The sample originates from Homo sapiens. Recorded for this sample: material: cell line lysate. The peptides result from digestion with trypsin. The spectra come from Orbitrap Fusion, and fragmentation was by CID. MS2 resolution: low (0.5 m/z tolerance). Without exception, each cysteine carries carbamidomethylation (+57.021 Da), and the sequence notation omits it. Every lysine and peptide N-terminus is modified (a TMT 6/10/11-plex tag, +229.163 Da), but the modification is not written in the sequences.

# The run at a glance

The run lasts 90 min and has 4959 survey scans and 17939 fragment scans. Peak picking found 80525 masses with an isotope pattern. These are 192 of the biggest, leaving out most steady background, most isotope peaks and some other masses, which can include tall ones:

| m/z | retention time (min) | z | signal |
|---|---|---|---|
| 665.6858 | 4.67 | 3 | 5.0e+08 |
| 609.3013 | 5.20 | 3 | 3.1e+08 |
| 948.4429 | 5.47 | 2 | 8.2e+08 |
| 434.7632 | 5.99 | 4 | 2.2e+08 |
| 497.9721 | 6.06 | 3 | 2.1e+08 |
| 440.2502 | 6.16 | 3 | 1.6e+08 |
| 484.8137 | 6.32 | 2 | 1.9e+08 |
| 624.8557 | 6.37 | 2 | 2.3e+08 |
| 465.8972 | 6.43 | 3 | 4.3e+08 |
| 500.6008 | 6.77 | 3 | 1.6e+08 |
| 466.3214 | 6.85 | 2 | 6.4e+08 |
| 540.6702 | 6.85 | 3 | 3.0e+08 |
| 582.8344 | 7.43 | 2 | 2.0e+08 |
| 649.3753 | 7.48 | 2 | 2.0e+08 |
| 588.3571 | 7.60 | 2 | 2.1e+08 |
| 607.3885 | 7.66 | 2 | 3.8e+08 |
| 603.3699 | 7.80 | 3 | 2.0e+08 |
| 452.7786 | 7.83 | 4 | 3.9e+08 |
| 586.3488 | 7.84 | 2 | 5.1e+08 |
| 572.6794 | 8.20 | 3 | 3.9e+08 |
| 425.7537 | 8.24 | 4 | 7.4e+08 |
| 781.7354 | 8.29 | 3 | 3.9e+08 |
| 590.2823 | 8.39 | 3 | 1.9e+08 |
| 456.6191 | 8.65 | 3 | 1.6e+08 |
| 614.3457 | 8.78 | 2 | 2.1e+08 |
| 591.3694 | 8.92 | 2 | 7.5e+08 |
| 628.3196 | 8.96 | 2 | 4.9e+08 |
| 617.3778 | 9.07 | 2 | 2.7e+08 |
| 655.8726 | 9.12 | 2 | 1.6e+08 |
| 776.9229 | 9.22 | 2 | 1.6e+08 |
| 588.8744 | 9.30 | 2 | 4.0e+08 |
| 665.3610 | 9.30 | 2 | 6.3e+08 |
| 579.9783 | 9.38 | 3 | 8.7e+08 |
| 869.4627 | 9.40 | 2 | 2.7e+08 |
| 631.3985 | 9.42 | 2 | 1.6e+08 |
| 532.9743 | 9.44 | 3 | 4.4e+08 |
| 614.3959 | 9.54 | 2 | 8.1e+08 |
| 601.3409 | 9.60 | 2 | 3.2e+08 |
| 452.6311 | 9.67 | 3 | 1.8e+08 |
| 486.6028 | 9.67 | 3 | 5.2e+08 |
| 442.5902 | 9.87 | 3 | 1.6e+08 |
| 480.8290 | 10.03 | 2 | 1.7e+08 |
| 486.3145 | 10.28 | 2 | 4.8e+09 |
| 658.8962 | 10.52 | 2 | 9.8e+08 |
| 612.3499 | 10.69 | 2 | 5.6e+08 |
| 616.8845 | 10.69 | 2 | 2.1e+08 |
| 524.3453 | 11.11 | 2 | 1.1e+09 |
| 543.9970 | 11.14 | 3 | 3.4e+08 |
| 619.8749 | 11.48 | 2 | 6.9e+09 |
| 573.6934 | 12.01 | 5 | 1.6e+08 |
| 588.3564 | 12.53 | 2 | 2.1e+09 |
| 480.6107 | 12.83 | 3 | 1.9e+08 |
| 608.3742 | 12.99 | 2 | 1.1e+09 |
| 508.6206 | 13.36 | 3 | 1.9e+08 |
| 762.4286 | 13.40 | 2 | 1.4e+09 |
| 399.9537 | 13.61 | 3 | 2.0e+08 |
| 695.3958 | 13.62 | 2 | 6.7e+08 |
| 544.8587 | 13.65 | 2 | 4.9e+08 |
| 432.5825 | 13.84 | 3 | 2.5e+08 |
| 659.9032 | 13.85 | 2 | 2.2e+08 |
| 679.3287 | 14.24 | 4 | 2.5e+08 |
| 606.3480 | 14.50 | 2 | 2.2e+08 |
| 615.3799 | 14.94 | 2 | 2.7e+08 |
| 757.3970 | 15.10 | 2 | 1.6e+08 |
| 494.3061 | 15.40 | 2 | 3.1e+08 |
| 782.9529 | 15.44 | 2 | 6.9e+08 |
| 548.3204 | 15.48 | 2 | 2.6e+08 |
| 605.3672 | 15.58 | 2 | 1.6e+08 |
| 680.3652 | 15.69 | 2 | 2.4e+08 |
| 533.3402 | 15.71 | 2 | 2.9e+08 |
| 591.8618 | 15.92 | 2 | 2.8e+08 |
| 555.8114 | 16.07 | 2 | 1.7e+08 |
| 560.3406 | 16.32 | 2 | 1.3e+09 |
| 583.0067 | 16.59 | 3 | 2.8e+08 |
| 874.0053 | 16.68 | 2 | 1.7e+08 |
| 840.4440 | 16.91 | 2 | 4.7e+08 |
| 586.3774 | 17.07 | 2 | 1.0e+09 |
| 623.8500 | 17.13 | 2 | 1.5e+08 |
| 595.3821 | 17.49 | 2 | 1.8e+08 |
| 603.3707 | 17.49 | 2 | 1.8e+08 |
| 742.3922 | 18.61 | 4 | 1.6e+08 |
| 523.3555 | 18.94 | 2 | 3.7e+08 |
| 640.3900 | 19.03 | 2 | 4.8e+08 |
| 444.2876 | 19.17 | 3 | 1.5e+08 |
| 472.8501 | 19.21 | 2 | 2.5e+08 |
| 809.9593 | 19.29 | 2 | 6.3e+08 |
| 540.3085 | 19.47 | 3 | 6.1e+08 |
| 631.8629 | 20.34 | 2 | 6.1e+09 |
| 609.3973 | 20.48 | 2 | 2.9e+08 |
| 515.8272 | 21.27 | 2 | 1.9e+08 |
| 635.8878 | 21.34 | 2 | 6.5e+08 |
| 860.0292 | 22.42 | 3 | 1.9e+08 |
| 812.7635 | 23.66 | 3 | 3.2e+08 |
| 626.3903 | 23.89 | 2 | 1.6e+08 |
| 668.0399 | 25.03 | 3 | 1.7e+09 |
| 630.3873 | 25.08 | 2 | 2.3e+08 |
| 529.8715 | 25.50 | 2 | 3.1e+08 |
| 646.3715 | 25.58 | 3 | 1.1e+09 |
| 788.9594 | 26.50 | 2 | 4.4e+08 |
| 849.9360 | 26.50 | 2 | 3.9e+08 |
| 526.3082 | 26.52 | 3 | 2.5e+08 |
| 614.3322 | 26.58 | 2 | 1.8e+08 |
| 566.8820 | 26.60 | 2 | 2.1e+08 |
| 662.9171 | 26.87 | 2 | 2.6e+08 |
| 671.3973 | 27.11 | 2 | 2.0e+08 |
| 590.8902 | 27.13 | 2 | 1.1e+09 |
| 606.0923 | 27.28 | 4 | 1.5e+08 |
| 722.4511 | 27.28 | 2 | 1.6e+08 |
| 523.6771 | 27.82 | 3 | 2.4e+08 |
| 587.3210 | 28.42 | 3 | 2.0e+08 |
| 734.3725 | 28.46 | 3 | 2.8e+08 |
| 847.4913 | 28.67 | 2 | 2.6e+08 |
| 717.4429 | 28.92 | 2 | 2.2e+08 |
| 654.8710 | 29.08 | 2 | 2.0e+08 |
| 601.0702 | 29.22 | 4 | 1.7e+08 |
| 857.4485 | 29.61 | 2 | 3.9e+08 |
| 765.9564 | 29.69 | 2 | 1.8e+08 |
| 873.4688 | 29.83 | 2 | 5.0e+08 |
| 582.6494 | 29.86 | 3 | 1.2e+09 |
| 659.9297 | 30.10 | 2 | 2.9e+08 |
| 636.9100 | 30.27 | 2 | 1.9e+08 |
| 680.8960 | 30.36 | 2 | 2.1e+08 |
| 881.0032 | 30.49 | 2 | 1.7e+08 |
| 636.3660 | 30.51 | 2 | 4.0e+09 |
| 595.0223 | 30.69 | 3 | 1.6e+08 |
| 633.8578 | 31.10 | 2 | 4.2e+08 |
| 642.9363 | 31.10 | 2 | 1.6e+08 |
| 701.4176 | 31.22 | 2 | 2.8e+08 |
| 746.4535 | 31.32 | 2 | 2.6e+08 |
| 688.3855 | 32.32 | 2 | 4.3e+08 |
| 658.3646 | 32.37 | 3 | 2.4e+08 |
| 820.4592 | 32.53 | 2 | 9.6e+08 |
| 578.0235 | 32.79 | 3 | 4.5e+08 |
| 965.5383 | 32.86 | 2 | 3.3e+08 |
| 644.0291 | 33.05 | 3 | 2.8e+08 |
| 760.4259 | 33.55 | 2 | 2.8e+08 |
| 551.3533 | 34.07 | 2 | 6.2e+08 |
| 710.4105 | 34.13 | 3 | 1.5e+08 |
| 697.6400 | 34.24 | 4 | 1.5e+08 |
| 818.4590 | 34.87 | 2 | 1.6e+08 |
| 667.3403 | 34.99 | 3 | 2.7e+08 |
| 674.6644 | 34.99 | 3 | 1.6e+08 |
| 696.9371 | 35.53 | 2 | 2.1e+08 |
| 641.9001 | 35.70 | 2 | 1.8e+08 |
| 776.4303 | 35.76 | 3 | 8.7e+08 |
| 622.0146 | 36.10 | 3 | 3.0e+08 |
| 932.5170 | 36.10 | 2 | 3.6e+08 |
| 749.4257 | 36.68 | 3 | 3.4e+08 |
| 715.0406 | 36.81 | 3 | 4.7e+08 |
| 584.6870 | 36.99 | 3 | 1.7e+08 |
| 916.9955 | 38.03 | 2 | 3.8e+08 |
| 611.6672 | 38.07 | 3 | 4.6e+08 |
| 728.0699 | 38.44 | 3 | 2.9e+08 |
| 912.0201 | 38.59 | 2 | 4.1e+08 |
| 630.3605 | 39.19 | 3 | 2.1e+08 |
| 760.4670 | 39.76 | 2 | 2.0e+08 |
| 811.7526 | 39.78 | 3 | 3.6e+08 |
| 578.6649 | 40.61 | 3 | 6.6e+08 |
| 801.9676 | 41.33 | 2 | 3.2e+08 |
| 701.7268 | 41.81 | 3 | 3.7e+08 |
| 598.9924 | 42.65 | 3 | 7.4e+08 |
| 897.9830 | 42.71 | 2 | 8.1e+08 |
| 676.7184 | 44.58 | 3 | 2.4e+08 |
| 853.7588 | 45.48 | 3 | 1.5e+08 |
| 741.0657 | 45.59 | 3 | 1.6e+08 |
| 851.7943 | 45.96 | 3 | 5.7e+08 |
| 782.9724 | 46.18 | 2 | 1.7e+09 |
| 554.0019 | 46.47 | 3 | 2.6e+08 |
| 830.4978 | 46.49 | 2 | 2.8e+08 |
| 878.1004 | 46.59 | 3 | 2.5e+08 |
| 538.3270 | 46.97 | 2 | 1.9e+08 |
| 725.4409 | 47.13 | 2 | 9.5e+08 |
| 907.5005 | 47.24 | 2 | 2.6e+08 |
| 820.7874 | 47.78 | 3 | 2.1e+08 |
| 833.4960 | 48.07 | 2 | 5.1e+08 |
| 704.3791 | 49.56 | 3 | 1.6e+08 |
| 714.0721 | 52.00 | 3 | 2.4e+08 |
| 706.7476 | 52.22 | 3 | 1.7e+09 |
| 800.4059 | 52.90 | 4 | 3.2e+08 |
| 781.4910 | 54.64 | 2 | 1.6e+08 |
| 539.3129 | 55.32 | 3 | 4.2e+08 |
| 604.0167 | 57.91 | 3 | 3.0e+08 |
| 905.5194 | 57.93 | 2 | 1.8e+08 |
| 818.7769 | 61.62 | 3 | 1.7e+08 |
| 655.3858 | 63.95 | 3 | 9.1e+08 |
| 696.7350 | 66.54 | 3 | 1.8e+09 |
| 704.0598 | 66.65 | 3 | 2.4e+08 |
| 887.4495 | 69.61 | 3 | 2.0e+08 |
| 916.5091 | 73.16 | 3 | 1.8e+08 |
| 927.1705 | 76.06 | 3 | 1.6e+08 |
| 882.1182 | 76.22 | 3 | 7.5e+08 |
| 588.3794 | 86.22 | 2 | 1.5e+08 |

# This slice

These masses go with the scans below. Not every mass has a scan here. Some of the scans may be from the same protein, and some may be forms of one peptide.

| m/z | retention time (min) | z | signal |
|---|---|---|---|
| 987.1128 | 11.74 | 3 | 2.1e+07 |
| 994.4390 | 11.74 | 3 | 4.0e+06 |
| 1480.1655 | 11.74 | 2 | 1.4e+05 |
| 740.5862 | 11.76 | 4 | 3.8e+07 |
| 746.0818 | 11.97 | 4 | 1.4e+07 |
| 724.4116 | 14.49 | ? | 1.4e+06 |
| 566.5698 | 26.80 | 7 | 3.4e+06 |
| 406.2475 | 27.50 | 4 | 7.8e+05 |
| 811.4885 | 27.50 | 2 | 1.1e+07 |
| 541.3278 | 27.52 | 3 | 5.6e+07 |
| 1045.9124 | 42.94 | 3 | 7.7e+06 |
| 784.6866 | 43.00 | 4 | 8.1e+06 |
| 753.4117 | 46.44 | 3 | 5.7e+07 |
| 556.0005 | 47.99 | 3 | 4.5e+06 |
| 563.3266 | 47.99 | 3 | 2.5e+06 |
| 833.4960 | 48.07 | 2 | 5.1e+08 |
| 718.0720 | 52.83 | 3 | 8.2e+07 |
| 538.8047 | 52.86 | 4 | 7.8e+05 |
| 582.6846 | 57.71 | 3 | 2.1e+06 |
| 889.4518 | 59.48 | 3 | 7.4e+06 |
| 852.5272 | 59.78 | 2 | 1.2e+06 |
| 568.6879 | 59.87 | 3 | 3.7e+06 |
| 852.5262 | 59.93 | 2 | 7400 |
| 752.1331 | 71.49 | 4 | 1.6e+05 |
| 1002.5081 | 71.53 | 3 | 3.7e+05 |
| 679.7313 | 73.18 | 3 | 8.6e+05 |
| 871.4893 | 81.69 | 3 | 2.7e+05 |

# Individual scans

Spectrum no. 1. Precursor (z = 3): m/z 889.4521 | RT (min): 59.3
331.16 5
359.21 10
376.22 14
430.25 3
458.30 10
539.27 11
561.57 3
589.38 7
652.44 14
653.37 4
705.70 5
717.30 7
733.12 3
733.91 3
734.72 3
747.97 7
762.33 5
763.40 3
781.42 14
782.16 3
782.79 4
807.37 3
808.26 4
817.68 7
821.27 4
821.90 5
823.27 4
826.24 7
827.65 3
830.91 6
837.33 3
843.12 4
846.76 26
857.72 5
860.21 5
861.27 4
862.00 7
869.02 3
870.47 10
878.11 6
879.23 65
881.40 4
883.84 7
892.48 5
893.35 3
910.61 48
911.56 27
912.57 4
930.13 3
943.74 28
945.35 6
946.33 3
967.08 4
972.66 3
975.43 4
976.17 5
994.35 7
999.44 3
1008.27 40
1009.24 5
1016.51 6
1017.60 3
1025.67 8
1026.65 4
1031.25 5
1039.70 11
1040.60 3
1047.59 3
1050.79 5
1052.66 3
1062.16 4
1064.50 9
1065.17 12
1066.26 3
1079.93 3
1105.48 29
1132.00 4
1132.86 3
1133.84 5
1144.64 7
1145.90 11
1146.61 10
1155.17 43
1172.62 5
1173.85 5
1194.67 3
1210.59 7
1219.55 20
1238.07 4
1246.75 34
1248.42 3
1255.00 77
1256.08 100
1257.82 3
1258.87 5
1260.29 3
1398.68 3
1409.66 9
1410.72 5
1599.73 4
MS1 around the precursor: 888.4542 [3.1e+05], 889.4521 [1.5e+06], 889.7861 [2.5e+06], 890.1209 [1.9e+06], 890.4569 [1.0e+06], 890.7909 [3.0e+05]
Possible peptides:
- EVMQEVAQLSQFDEELYK with a sodium ion in place of a proton (+21.982 Da); the site is not settled (good)
Protein: Serine--tRNA ligase, cytoplasmic (SARS1, P49591)
What each peak is: 359.21 b1, 376.22 y1, 430.25 a2, 458.30 b2, 539.27 y2, 589.38 b3, 652.44 y3, 653.37 y3 iso1, 717.30 b4, 781.42 y4, 879.23 b13²⁺, 892.48 y5-H2O, 893.35 y5-H2O iso1, 910.61 y5, 911.56 y5 iso1, 943.74 b14²⁺, 1008.27 b15²⁺, 1016.51 b7, 1017.60 b7 iso1, 1039.70 y15²⁺, 1047.59 y6, 1064.50 b16²⁺, 1105.48 y16²⁺, 1144.64 b8, 1145.90 b17²⁺ or y17-H2O²⁺, 1194.67 y7, 1257.82 b9, 1409.66 y9, 1410.72 y9 iso1

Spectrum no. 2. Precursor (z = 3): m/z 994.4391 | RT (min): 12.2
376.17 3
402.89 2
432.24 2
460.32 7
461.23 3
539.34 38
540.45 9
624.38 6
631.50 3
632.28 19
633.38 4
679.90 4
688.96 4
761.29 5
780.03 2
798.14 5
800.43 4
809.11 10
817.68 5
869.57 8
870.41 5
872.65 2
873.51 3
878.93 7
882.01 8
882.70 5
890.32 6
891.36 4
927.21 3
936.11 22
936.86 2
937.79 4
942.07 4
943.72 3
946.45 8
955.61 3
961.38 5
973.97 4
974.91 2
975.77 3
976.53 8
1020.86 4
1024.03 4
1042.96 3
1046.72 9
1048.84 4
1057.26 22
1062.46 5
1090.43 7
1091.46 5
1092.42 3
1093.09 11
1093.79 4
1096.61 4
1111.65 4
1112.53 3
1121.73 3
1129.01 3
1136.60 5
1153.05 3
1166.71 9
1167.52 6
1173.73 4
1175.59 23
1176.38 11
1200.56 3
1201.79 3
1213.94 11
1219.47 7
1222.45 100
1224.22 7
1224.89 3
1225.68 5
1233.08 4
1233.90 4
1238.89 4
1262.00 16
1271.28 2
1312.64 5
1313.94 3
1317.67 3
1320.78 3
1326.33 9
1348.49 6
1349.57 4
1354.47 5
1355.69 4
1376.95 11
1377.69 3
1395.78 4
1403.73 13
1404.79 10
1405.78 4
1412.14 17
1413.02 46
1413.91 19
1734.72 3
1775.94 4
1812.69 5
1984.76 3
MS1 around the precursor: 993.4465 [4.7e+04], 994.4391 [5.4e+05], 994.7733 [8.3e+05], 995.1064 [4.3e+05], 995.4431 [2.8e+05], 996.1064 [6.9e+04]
Possible peptides:
- TEGDEEAEEEQEENLEASGDYK + a sodium ion in place of a proton (+21.982 Da) (site open) (good)
Protein: X-ray repair cross-complementing protein 6 (XRCC6, P12956)
What each peak is: 432.24 a2, 460.32 b2, 461.23 b2 iso1, 539.34 y2, 540.45 y2 iso1, 632.28 b4, 633.38 b4 iso1, 761.29 b5, 817.68 y12²⁺, 869.57 y6, 870.41 y6 iso1, 878.93 b13²⁺, 882.01 y13²⁺, 890.32 b6, 891.36 b6 iso1, 936.11 b14²⁺, 946.45 y14²⁺, 961.38 b7, 1046.72 y16²⁺, 1057.26 b16²⁺, 1090.43 b8, 1091.46 b8 iso1, 1111.65 y8, 1112.53 y8 iso1, 1166.71 y18-H2O²⁺, 1175.59 y18²⁺, 1219.47 b9, 1222.45 b20²⁺, 1225.68 y9, 1233.08 y19²⁺, 1262.00 y20²⁺, 1326.33 y21²⁺, 1348.49 b10, 1349.57 b10 iso1, 1376.95 y10

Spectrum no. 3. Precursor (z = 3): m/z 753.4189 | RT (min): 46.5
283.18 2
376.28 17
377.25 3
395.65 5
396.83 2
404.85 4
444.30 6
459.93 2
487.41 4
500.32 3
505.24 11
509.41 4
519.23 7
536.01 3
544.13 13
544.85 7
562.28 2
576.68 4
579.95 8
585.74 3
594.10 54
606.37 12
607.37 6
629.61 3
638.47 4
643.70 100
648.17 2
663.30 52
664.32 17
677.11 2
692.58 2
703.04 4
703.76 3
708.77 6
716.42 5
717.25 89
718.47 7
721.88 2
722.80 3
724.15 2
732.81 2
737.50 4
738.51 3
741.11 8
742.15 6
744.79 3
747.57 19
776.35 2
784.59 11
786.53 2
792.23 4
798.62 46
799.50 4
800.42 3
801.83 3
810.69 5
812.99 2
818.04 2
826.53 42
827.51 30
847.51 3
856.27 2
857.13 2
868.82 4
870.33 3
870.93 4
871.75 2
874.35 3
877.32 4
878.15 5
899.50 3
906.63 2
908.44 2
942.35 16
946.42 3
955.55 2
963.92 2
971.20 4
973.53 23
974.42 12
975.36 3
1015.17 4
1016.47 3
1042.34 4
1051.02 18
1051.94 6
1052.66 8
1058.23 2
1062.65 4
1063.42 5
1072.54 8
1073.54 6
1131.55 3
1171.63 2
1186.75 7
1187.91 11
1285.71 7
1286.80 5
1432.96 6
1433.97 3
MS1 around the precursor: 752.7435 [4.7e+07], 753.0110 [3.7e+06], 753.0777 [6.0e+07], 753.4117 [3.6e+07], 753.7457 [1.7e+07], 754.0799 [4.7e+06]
Possible peptides:
- SSDRDLLAVVFYGTEK (firm)
Protein: X-ray repair cross-complementing protein 6 (XRCC6, P12956)
What each peak is: 376.28 y1, 377.25 y1 iso1, 505.24 y2, 519.23 b3, 544.13 b8²⁺, 594.10 b9²⁺, 606.37 y3, 607.37 y3 iso1, 643.70 b10²⁺, 663.30 y4, 664.32 y4 iso1, 717.25 b11²⁺, 747.57 precursor-H2O³⁺, 798.62 b12²⁺, 826.53 y5, 942.35 b15²⁺, 973.53 y6, 974.42 y6 iso1, 1016.47 b7, 1072.54 y7, 1073.54 y7 iso1, 1171.63 y8, 1186.75 b9, 1285.71 b10, 1286.80 b10 iso1

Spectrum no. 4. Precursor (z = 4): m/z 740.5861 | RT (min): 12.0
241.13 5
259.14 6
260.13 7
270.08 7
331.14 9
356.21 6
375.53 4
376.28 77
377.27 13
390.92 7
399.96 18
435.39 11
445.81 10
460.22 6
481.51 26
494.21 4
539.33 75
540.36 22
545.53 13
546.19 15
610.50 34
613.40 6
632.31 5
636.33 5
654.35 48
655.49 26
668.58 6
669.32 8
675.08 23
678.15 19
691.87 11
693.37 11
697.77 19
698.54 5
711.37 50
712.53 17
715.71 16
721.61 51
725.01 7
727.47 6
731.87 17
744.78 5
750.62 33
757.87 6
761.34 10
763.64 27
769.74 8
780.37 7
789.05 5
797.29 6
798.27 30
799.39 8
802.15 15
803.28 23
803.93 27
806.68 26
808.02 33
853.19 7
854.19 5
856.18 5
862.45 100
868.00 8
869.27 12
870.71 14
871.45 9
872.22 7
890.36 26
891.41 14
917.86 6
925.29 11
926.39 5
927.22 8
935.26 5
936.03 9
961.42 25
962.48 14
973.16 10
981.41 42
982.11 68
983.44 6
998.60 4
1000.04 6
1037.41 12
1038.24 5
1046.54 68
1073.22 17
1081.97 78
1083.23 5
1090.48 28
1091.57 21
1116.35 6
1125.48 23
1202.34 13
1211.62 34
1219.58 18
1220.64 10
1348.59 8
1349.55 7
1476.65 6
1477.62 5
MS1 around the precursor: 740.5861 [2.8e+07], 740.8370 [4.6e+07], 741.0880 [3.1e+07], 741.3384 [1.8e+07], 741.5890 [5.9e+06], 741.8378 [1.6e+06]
Against scan 2, the neutral mass is about 21.98 Da lighter. The peaks in common include scan 2's b4, b5, b6, b7, b8, b9, b10 and y2. Shifted by that mass, divided by the ion's charge: scan 2's b13²⁺ to 868.00, b14²⁺ to 925.29, y12²⁺ to 806.68.
Possible peptides:
- TEGDEEAEEEQEENLEASGDYK (firm)
Protein: X-ray repair cross-complementing protein 6 (XRCC6, P12956)
What each peak is: 331.14 b1, 356.21 y4²⁺, 376.28 y1, 377.27 y1 iso1, 399.96 y5²⁺, 435.39 y6²⁺, 445.81 b6²⁺, 460.22 b2, 539.33 y2, 540.36 y2 iso1, 613.40 y9²⁺, 632.31 b4, 636.33 y3-H2O, 654.35 y3, 655.49 y3 iso1, 693.37 y4-H2O, 711.37 y4, 712.53 y4 iso1, 761.34 b5, 780.37 y5-H2O, 798.27 y5, 799.39 y5 iso1, 803.28 b12²⁺, 806.68 y12²⁺, 868.00 b13²⁺, 890.36 b6, 891.41 b6 iso1, 925.29 b14²⁺, 961.42 b7, 962.48 b7 iso1, 981.41 b15²⁺, 998.60 y7, 1000.04 y15²⁺, 1090.48 b8, 1091.57 b8 iso1, 1219.58 b9, 1220.64 b9 iso1, 1348.59 b10, 1349.55 b10 iso1, 1476.65 b11, 1477.62 b11 iso1

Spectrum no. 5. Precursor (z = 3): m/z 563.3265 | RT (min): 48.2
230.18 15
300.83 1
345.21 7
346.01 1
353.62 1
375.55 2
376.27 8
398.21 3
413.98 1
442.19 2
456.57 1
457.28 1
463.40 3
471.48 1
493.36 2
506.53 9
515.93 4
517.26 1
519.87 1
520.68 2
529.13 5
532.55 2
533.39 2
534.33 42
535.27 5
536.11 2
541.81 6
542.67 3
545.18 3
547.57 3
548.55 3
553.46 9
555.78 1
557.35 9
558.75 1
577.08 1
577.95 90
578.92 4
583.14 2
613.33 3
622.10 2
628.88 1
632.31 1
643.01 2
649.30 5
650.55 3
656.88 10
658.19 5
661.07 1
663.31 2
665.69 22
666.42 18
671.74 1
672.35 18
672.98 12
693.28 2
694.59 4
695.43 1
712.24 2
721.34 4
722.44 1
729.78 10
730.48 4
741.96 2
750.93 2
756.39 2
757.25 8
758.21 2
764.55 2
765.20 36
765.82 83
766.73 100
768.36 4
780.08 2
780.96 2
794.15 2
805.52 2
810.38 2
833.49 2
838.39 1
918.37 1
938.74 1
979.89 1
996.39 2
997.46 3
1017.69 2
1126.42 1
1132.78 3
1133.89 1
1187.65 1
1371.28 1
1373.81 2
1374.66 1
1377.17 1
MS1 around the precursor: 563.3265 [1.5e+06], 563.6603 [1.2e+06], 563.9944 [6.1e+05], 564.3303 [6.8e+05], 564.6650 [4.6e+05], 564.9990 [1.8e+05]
Possible peptides:
- DSLIFLVDASK with a sodium ion in place of a proton (+21.982 Da) (unlocalised) (tentative)
Protein: X-ray repair cross-complementing protein 6 (XRCC6, P12956), if the peptide is right
What each peak is: 345.21 b1, 376.27 y1, 442.19 y6²⁺, 463.40 y2, 515.93 y7²⁺, 534.33 y3, 535.27 y3 iso1, 545.18 b3, 557.35 precursor-H2O³⁺, 577.95 b8²⁺, 613.33 b9²⁺, 656.88 b10²⁺, 658.19 b4, 672.35 y10²⁺, 805.52 b5

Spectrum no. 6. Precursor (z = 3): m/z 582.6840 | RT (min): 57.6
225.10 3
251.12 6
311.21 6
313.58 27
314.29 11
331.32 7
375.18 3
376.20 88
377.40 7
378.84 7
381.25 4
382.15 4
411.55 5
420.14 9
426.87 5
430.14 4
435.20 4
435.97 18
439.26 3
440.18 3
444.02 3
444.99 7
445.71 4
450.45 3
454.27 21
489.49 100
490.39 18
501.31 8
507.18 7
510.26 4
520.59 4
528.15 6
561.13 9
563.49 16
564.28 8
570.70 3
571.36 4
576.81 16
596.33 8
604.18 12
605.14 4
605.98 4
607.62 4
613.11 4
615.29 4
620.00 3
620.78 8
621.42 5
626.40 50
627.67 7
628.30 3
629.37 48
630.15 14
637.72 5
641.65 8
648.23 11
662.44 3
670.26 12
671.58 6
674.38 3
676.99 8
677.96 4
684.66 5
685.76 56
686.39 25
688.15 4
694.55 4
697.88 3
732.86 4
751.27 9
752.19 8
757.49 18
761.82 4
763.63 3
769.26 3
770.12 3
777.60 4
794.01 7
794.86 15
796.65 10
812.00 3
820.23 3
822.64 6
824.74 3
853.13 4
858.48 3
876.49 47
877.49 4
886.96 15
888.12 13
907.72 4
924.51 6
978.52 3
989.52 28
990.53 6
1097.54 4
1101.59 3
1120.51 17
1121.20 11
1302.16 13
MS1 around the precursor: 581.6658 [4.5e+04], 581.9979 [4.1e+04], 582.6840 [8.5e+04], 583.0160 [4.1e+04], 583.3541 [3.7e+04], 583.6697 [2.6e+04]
Possible peptides:
- TGIFLDLMHLK (firm)
Protein: X-ray repair cross-complementing protein 6 (XRCC6, P12956)
What each peak is: 313.58 y3²⁺, 331.32 b1, 376.20 y1, 377.40 y1 iso1, 435.97 y5²⁺, 489.49 y2, 490.39 y2 iso1, 501.31 b3, 561.13 b8²⁺, 576.81 precursor-H2O³⁺, 626.40 y3, 629.37 b9²⁺, 648.23 b4, 676.99 b10-H2O²⁺, 685.76 b10²⁺, 757.49 y4, 876.49 b6, 877.49 b6 iso1, 989.52 b7, 990.53 b7 iso1, 1120.51 b8

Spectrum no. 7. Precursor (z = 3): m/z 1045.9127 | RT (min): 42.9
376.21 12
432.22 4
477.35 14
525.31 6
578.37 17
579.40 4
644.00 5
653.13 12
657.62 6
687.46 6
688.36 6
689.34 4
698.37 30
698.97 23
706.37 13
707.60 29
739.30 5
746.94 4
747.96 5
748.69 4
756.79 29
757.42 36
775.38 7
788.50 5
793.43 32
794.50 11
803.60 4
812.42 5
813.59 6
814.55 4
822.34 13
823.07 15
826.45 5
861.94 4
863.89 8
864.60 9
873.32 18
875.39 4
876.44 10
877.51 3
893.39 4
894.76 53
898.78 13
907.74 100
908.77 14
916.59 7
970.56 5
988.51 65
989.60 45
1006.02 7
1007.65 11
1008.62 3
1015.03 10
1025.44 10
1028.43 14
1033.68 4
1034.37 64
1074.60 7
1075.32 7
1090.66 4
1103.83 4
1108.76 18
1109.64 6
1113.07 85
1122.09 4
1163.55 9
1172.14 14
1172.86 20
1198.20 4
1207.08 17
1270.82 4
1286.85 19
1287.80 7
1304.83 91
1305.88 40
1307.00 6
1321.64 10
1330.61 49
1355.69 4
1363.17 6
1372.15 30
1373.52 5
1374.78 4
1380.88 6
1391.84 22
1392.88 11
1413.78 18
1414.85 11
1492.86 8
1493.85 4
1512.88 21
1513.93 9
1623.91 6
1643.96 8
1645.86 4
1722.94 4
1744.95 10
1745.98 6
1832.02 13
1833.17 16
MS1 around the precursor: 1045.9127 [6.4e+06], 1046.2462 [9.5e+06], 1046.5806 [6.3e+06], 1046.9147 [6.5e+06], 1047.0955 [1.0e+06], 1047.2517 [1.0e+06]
Possible peptides:
- TTPSATSLPQTVVMTSPVTLTSQTTK (firm)
Protein: Cyclic AMP-dependent transcription factor ATF-1 (ATF1, P18846)
What each peak is: 376.21 y1, 432.22 b2, 477.35 y2, 578.37 y3, 579.40 y3 iso1, 653.13 y10²⁺, 687.46 b5, 688.36 y4-H2O, 706.37 y4, 707.60 b12²⁺, 746.94 y12²⁺, 747.96 b13-H2O²⁺, 757.42 b13²⁺, 788.50 b6, 793.43 y5, 794.50 y5 iso1, 803.60 y13-H2O²⁺, 812.42 y13²⁺, 813.59 b14-H2O²⁺, 822.34 b14²⁺, 861.94 y14²⁺, 873.32 b15²⁺, 875.39 b7, 876.44 y6-H2O, 894.76 y6, 907.74 b16-H2O²⁺, 916.59 b16²⁺, 970.56 b8-H2O, 988.51 b8, 989.60 b8 iso1, 1007.65 y7, 1008.62 y7 iso1, 1015.03 b18²⁺, 1074.60 y18²⁺, 1090.66 y8-H2O, 1108.76 y8, 1109.64 y8 iso1, 1172.14 b21²⁺, 1270.82 b23-H2O²⁺, 1304.83 y10, 1305.88 y10 iso1, 1330.61 b24²⁺, 1374.78 y11-NH3, 1380.88 b25²⁺, 1391.84 y11, 1392.88 y11 iso1, 1413.78 b12, 1414.85 b12 iso1, 1492.86 y12, 1493.85 y12 iso1, 1512.88 b13, 1513.93 b13 iso1, 1623.91 y13, 1643.96 b14, 1722.94 y14, 1744.95 b15, 1745.98 b15 iso1, 1832.02 b16, 1833.17 b16 iso1

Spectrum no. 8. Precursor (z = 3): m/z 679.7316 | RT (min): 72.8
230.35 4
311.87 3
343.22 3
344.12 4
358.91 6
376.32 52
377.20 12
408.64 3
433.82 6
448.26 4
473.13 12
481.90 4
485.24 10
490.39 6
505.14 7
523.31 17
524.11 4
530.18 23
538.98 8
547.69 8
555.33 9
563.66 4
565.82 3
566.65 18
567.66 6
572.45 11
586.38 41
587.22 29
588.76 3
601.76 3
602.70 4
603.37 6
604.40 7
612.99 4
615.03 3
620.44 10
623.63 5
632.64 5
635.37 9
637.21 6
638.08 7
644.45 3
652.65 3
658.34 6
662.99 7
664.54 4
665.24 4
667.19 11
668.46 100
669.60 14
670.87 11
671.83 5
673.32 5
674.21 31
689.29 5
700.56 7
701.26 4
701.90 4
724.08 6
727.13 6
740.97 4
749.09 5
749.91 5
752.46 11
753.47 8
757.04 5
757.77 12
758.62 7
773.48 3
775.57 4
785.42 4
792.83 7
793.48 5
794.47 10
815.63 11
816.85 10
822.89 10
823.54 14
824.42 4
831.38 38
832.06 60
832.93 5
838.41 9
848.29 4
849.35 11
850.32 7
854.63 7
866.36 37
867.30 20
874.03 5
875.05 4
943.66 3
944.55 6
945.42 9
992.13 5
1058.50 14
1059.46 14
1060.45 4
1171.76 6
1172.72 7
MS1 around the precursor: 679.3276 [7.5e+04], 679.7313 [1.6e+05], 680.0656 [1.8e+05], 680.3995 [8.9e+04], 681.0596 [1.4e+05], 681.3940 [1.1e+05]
Possible peptides:
- LLVIFENINDNFK (firm)
Protein: Armadillo repeat-containing X-linked protein 3 (ARMCX3, Q9UH62)
What each peak is: 343.22 b1, 376.32 y1, 377.20 y1 iso1, 473.13 b6²⁺, 490.39 y6²⁺, 523.31 y2, 530.18 b7²⁺, 547.69 y7²⁺, 555.33 b3, 586.38 b8²⁺, 668.46 b4, 669.60 b4 iso1, 752.46 y4, 757.77 b11²⁺, 815.63 b5, 831.38 b12²⁺, 849.35 y5-NH3, 850.32 y5-NH3 iso1, 866.36 y5, 867.30 y5 iso1, 944.55 b6, 1058.50 b7, 1171.76 b8

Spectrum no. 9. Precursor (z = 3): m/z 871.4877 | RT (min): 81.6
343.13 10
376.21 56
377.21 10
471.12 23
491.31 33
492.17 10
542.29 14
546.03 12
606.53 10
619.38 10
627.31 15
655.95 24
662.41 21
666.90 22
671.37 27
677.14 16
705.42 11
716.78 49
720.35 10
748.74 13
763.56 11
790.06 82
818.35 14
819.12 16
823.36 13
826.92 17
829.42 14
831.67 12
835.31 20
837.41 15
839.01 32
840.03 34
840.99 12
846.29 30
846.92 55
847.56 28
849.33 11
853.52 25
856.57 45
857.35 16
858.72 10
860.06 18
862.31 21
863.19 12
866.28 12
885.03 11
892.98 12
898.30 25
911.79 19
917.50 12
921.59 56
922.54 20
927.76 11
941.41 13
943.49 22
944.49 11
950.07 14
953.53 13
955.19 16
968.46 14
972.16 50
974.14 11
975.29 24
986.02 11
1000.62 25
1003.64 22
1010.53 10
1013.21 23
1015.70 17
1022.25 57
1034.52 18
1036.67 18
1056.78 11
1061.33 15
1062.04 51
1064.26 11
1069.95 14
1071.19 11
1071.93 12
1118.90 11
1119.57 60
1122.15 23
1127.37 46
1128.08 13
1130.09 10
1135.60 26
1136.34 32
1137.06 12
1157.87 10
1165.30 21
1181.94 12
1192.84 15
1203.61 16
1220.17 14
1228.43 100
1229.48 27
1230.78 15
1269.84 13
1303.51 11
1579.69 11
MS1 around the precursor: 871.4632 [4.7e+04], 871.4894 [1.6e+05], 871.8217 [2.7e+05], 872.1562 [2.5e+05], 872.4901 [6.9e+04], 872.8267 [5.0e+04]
Possible peptides: unassigned

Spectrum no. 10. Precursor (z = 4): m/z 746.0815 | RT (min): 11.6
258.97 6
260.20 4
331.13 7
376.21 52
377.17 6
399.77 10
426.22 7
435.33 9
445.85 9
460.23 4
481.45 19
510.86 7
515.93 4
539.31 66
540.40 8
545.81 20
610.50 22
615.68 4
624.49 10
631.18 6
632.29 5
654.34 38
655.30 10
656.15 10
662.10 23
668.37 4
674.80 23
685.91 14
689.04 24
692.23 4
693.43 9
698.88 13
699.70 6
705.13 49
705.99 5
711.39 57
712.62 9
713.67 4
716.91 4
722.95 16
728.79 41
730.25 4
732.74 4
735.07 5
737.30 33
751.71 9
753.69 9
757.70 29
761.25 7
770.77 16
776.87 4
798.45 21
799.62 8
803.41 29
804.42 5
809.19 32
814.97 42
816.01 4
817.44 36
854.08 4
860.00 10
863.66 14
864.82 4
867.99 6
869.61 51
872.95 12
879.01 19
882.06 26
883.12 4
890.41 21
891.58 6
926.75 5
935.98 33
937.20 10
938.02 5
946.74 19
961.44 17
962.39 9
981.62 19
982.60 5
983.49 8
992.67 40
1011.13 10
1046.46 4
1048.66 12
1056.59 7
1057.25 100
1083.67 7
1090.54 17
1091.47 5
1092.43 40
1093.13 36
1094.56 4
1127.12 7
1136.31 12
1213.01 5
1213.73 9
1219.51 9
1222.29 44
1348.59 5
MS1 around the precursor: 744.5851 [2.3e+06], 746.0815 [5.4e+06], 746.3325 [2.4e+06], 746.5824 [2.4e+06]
Possible peptides: no reliable match

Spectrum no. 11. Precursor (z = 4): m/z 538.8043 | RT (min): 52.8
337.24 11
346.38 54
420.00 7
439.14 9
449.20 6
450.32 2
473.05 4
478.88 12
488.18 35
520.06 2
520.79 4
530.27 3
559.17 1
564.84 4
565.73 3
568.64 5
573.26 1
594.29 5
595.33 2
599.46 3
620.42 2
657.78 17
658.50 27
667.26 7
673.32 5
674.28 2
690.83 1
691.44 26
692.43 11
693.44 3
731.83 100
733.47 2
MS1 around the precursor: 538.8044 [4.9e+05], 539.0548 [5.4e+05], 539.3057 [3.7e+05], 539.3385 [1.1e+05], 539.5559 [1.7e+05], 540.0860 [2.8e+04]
Possible peptides:
- KLDLEAWFPGSGAFR (good)
Protein: Serine--tRNA ligase, cytoplasmic (SARS1, P49591)
What each peak is: 337.24 y7-H2O²⁺, 346.38 y7²⁺, 420.00 y8²⁺, 594.29 y6, 595.33 y6 iso1, 657.78 b7²⁺, 691.44 y7, 692.43 y7 iso1, 731.83 b8²⁺

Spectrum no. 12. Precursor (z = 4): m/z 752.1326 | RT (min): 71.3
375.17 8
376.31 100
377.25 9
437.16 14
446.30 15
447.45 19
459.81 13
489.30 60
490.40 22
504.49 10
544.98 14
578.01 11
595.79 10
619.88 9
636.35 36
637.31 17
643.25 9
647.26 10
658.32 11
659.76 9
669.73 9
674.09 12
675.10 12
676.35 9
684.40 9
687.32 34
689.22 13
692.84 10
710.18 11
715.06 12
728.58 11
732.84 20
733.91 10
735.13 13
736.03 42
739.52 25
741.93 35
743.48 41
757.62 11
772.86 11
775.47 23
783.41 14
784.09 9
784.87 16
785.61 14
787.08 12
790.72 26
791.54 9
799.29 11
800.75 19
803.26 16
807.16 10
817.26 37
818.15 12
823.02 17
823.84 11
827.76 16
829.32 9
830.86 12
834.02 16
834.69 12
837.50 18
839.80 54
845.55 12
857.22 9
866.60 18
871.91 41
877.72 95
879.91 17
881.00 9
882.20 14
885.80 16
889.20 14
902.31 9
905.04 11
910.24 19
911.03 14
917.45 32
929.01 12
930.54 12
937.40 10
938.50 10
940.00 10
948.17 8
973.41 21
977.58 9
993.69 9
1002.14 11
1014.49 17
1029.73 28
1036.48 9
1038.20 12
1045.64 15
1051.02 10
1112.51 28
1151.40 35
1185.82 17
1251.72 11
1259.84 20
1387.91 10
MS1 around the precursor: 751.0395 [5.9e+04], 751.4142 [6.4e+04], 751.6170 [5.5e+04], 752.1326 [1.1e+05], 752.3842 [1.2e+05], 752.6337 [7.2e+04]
Possible peptides:
- WEENEPTQNQFGEGSLFFFLK (firm)
Protein: Armadillo repeat-containing X-linked protein 3 (ARMCX3, Q9UH62)
What each peak is: 376.31 y1, 377.25 y1 iso1, 489.30 y2, 490.40 y2 iso1, 636.35 y3, 637.31 y3 iso1, 687.32 y10²⁺, 743.48 b10²⁺, 783.41 y4, 817.26 b11²⁺, 845.55 b12²⁺, 882.20 y13²⁺, 910.24 b13²⁺, 917.45 b5, 930.54 y5, 1014.49 b6, 1185.82 b18²⁺

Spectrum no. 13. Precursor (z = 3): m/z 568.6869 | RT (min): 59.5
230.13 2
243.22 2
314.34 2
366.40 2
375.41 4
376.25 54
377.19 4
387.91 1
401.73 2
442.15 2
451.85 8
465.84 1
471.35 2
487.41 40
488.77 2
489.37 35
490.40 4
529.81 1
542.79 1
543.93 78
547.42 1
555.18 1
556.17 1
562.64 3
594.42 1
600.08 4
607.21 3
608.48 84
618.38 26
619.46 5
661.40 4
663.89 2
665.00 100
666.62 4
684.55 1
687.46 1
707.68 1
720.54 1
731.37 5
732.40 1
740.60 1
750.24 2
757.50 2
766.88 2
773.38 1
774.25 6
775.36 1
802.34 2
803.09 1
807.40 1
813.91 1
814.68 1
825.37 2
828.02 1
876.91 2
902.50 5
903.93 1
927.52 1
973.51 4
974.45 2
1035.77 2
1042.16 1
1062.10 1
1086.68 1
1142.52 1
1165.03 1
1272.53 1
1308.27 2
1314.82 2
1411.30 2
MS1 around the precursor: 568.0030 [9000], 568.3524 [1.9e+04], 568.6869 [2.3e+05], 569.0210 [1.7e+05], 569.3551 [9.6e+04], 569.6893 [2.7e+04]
Possible peptides:
- VQGFLQALELK (firm)
Protein: Dehydrodolichyl diphosphate synthase complex subunit DHDDS (DHDDS, Q86SQ9)
What each peak is: 376.25 y1, 377.19 y1 iso1, 451.85 b6²⁺, 471.35 y2-H2O, 487.41 b7²⁺, 489.37 y2, 490.40 y2 iso1, 543.93 b8²⁺, 562.64 precursor-H2O³⁺, 608.48 b9²⁺, 618.38 y3, 619.46 y3 iso1, 661.40 b4, 665.00 b10²⁺, 731.37 y4, 732.40 y4 iso1, 902.50 b6, 973.51 b7, 974.45 b7 iso1

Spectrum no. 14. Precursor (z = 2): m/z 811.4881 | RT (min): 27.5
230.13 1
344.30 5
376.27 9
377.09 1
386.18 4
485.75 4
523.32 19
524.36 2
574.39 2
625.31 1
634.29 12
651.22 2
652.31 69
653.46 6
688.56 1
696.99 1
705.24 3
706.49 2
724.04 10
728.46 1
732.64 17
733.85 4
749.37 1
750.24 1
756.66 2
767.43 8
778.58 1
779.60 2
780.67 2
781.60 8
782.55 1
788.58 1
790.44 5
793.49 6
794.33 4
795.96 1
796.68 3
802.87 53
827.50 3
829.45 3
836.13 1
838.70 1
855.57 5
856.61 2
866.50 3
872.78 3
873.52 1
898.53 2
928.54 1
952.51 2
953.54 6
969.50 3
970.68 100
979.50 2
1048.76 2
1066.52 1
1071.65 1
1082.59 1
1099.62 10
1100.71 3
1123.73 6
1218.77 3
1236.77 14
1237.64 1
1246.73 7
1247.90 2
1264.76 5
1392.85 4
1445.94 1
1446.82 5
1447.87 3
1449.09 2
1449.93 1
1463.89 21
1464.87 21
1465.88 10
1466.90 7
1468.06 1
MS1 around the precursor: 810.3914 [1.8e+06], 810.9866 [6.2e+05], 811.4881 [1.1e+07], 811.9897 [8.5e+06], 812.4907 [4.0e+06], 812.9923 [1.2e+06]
Possible peptides:
- RLGSLVDEFK (firm)
Protein: X-ray repair cross-complementing protein 6 (XRCC6, P12956)
What each peak is: 376.27 y1, 377.09 y1 iso1, 386.18 b1, 523.32 y2, 524.36 y2 iso1, 634.29 y3-H2O, 652.31 y3, 653.46 y3 iso1, 767.43 y4, 802.87 precursor-H2O²⁺, 827.50 a6, 855.57 b6, 856.61 b6 iso1, 866.50 y5, 952.51 b7-H2O, 953.54 b7-NH3, 970.68 b7, 1099.62 b8, 1100.71 b8 iso1, 1123.73 y8, 1236.77 y9, 1237.64 y9 iso1, 1246.73 b9, 1247.90 b9 iso1

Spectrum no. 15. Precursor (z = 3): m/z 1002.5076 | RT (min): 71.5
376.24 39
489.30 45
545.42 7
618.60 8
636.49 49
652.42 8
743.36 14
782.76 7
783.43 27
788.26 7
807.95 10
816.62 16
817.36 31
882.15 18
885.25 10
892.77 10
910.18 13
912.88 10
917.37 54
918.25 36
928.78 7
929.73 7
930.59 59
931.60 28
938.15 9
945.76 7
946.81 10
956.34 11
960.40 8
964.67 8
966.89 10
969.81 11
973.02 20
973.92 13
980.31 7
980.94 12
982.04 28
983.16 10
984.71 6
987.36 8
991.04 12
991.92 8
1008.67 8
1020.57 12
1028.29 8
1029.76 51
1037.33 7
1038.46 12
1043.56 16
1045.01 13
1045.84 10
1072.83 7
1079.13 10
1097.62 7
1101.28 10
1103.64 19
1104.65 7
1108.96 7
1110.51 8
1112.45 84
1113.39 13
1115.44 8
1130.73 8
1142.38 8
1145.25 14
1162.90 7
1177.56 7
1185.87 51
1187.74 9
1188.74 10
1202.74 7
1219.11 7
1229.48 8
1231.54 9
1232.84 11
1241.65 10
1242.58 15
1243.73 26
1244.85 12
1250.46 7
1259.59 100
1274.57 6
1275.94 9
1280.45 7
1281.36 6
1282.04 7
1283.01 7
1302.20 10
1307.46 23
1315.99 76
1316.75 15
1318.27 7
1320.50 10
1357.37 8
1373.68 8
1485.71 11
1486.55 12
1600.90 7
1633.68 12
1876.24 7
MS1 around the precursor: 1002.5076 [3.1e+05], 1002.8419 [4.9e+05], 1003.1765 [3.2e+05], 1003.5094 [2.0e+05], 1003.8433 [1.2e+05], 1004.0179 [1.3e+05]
The same neutral mass as scan 12, at another charge and at about the same time. The peaks in common include scan 12's b13²⁺, b18²⁺, y1, y2, y3, y4, y5 and y13²⁺.
Possible peptides:
- WEENEPTQNQFGEGSLFFFLK (firm)
Protein: Armadillo repeat-containing X-linked protein 3 (ARMCX3, Q9UH62)
What each peak is: 376.24 y1, 489.30 y2, 636.49 y3, 743.36 b10²⁺, 783.43 y4, 788.26 b4, 807.95 b11-H2O²⁺, 817.36 b11²⁺, 882.15 y13²⁺, 910.18 b13²⁺, 917.37 b5, 918.25 b5 iso1, 930.59 y5, 931.60 y5 iso1, 973.02 b15-H2O²⁺, 982.04 b15²⁺, 1029.76 b16-H2O²⁺, 1038.46 b16²⁺, 1043.56 y6, 1045.01 y16²⁺, 1112.45 b17²⁺, 1115.44 b7, 1130.73 y7, 1185.87 b18²⁺, 1187.74 y8, 1231.54 y19²⁺, 1315.99 b20²⁺, 1316.75 y9, 1373.68 y10, 1485.71 b10, 1486.55 b10 iso1

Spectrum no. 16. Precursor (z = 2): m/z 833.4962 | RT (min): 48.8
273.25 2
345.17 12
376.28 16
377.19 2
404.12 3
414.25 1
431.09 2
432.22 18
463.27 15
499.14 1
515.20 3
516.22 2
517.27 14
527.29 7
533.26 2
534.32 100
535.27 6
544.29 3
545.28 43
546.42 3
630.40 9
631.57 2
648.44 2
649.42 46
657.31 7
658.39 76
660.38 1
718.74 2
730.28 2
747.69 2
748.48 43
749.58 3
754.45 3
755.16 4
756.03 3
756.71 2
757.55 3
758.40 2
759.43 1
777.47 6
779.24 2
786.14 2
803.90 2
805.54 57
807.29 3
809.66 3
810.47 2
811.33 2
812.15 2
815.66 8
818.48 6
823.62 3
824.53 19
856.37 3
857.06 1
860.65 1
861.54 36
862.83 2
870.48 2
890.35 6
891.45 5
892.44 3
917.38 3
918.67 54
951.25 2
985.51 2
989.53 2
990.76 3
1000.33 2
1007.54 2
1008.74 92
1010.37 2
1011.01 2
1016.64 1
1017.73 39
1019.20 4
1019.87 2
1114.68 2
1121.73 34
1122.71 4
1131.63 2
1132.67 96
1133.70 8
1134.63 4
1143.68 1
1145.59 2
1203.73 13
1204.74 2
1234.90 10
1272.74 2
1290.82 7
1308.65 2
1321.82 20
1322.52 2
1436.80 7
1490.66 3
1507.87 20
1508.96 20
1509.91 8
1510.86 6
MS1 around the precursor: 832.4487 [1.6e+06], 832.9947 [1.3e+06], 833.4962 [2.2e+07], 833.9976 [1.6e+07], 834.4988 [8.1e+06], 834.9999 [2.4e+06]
Possible peptides:
- DSLIFLVDASK (firm)
Protein: X-ray repair cross-complementing protein 6 (XRCC6, P12956)
What each peak is: 345.17 b1, 376.28 y1, 377.19 y1 iso1, 432.22 b2, 463.27 y2, 517.27 a3 or y3-NH3, 527.29 b3-H2O, 534.32 y3, 535.27 y3 iso1, 545.28 b3, 546.42 b3 iso1, 630.40 a4, 649.42 y4, 658.39 b4, 748.48 y5, 749.58 y5 iso1, 777.47 a5, 805.54 b5, 824.53 precursor-H2O²⁺, 861.54 y6, 918.67 b6, 1008.74 y7, 1017.73 b7, 1114.68 b8-H2O, 1121.73 y8, 1122.71 y8 iso1, 1132.67 b8, 1133.70 b8 iso1, 1203.73 b9, 1204.74 b9 iso1, 1234.90 y9, 1272.74 b10-H2O, 1290.82 b10, 1321.82 y10

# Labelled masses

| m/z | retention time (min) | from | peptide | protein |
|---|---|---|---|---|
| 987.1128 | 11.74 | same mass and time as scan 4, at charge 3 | TEGDEEAEEEQEENLEASGDYK | XRCC6 |
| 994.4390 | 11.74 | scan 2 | TEGDEEAEEEQEENLEASGDYK plus a sodium ion in place of a proton (+21.982 Da), site not determined | XRCC6 |
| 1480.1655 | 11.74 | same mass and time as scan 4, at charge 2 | TEGDEEAEEEQEENLEASGDYK | XRCC6 |
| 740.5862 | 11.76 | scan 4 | TEGDEEAEEEQEENLEASGDYK | XRCC6 |
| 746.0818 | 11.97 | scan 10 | unassigned | - |
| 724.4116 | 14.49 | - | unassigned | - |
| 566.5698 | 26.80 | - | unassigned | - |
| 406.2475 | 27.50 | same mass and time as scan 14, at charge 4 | RLGSLVDEFK | XRCC6 |
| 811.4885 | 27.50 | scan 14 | RLGSLVDEFK | XRCC6 |
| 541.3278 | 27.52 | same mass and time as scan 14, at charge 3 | RLGSLVDEFK | XRCC6 |
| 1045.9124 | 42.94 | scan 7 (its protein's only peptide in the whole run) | TTPSATSLPQTVVMTSPVTLTSQTTK | ATF1 (rests on one peptide) |
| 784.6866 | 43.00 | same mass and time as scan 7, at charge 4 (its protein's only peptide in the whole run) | TTPSATSLPQTVVMTSPVTLTSQTTK | ATF1 (rests on one peptide) |
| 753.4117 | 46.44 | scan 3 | SSDRDLLAVVFYGTEK | XRCC6 |
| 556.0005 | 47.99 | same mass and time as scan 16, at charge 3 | DSLIFLVDASK | XRCC6 |
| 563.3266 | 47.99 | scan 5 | DSLIFLVDASK with a sodium ion in place of a proton (+21.982 Da) (unlocalised) (only a guess) | XRCC6, if the peptide is right |
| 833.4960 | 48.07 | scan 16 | DSLIFLVDASK | XRCC6 |
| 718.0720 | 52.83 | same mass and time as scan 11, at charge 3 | KLDLEAWFPGSGAFR | SARS1 |
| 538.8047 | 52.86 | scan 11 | KLDLEAWFPGSGAFR | SARS1 |
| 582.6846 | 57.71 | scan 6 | TGIFLDLMHLK | XRCC6 |
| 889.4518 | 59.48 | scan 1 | EVMQEVAQLSQFDEELYK with a sodium ion in place of a proton (+21.982 Da); the site is not settled | SARS1 |
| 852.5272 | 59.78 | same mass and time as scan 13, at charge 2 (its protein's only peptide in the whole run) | VQGFLQALELK | DHDDS (rests on one peptide) |
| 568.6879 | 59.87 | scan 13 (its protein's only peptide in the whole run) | VQGFLQALELK | DHDDS (rests on one peptide) |
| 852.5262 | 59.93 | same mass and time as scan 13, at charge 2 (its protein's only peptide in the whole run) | VQGFLQALELK | DHDDS (rests on one peptide) |
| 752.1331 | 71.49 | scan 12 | WEENEPTQNQFGEGSLFFFLK | ARMCX3 |
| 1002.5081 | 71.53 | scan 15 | WEENEPTQNQFGEGSLFFFLK | ARMCX3 |
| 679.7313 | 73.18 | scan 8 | LLVIFENINDNFK | ARMCX3 |
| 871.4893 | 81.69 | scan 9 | unassigned | - |

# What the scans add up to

- Scans 1 and 11: 2 peptides of Serine--tRNA ligase, cytoplasmic (SARS1, P49591). These scans cover residues 232-249 and 376-390 of its 514 residues.
- Scans 2, 3, 4, 6, 14 and 16: 5 peptides of X-ray repair cross-complementing protein 6 (XRCC6, P12956). These scans cover residues 10-31, 36-46, 77-92, 196-206 and 517-526 of its 609 residues. Scan 5 may belong here too.
- Scans 8, 12 and 15: 2 peptides of Armadillo repeat-containing X-linked protein 3 (ARMCX3, Q9UH62). These scans cover residues 305-338 of its 379 residues.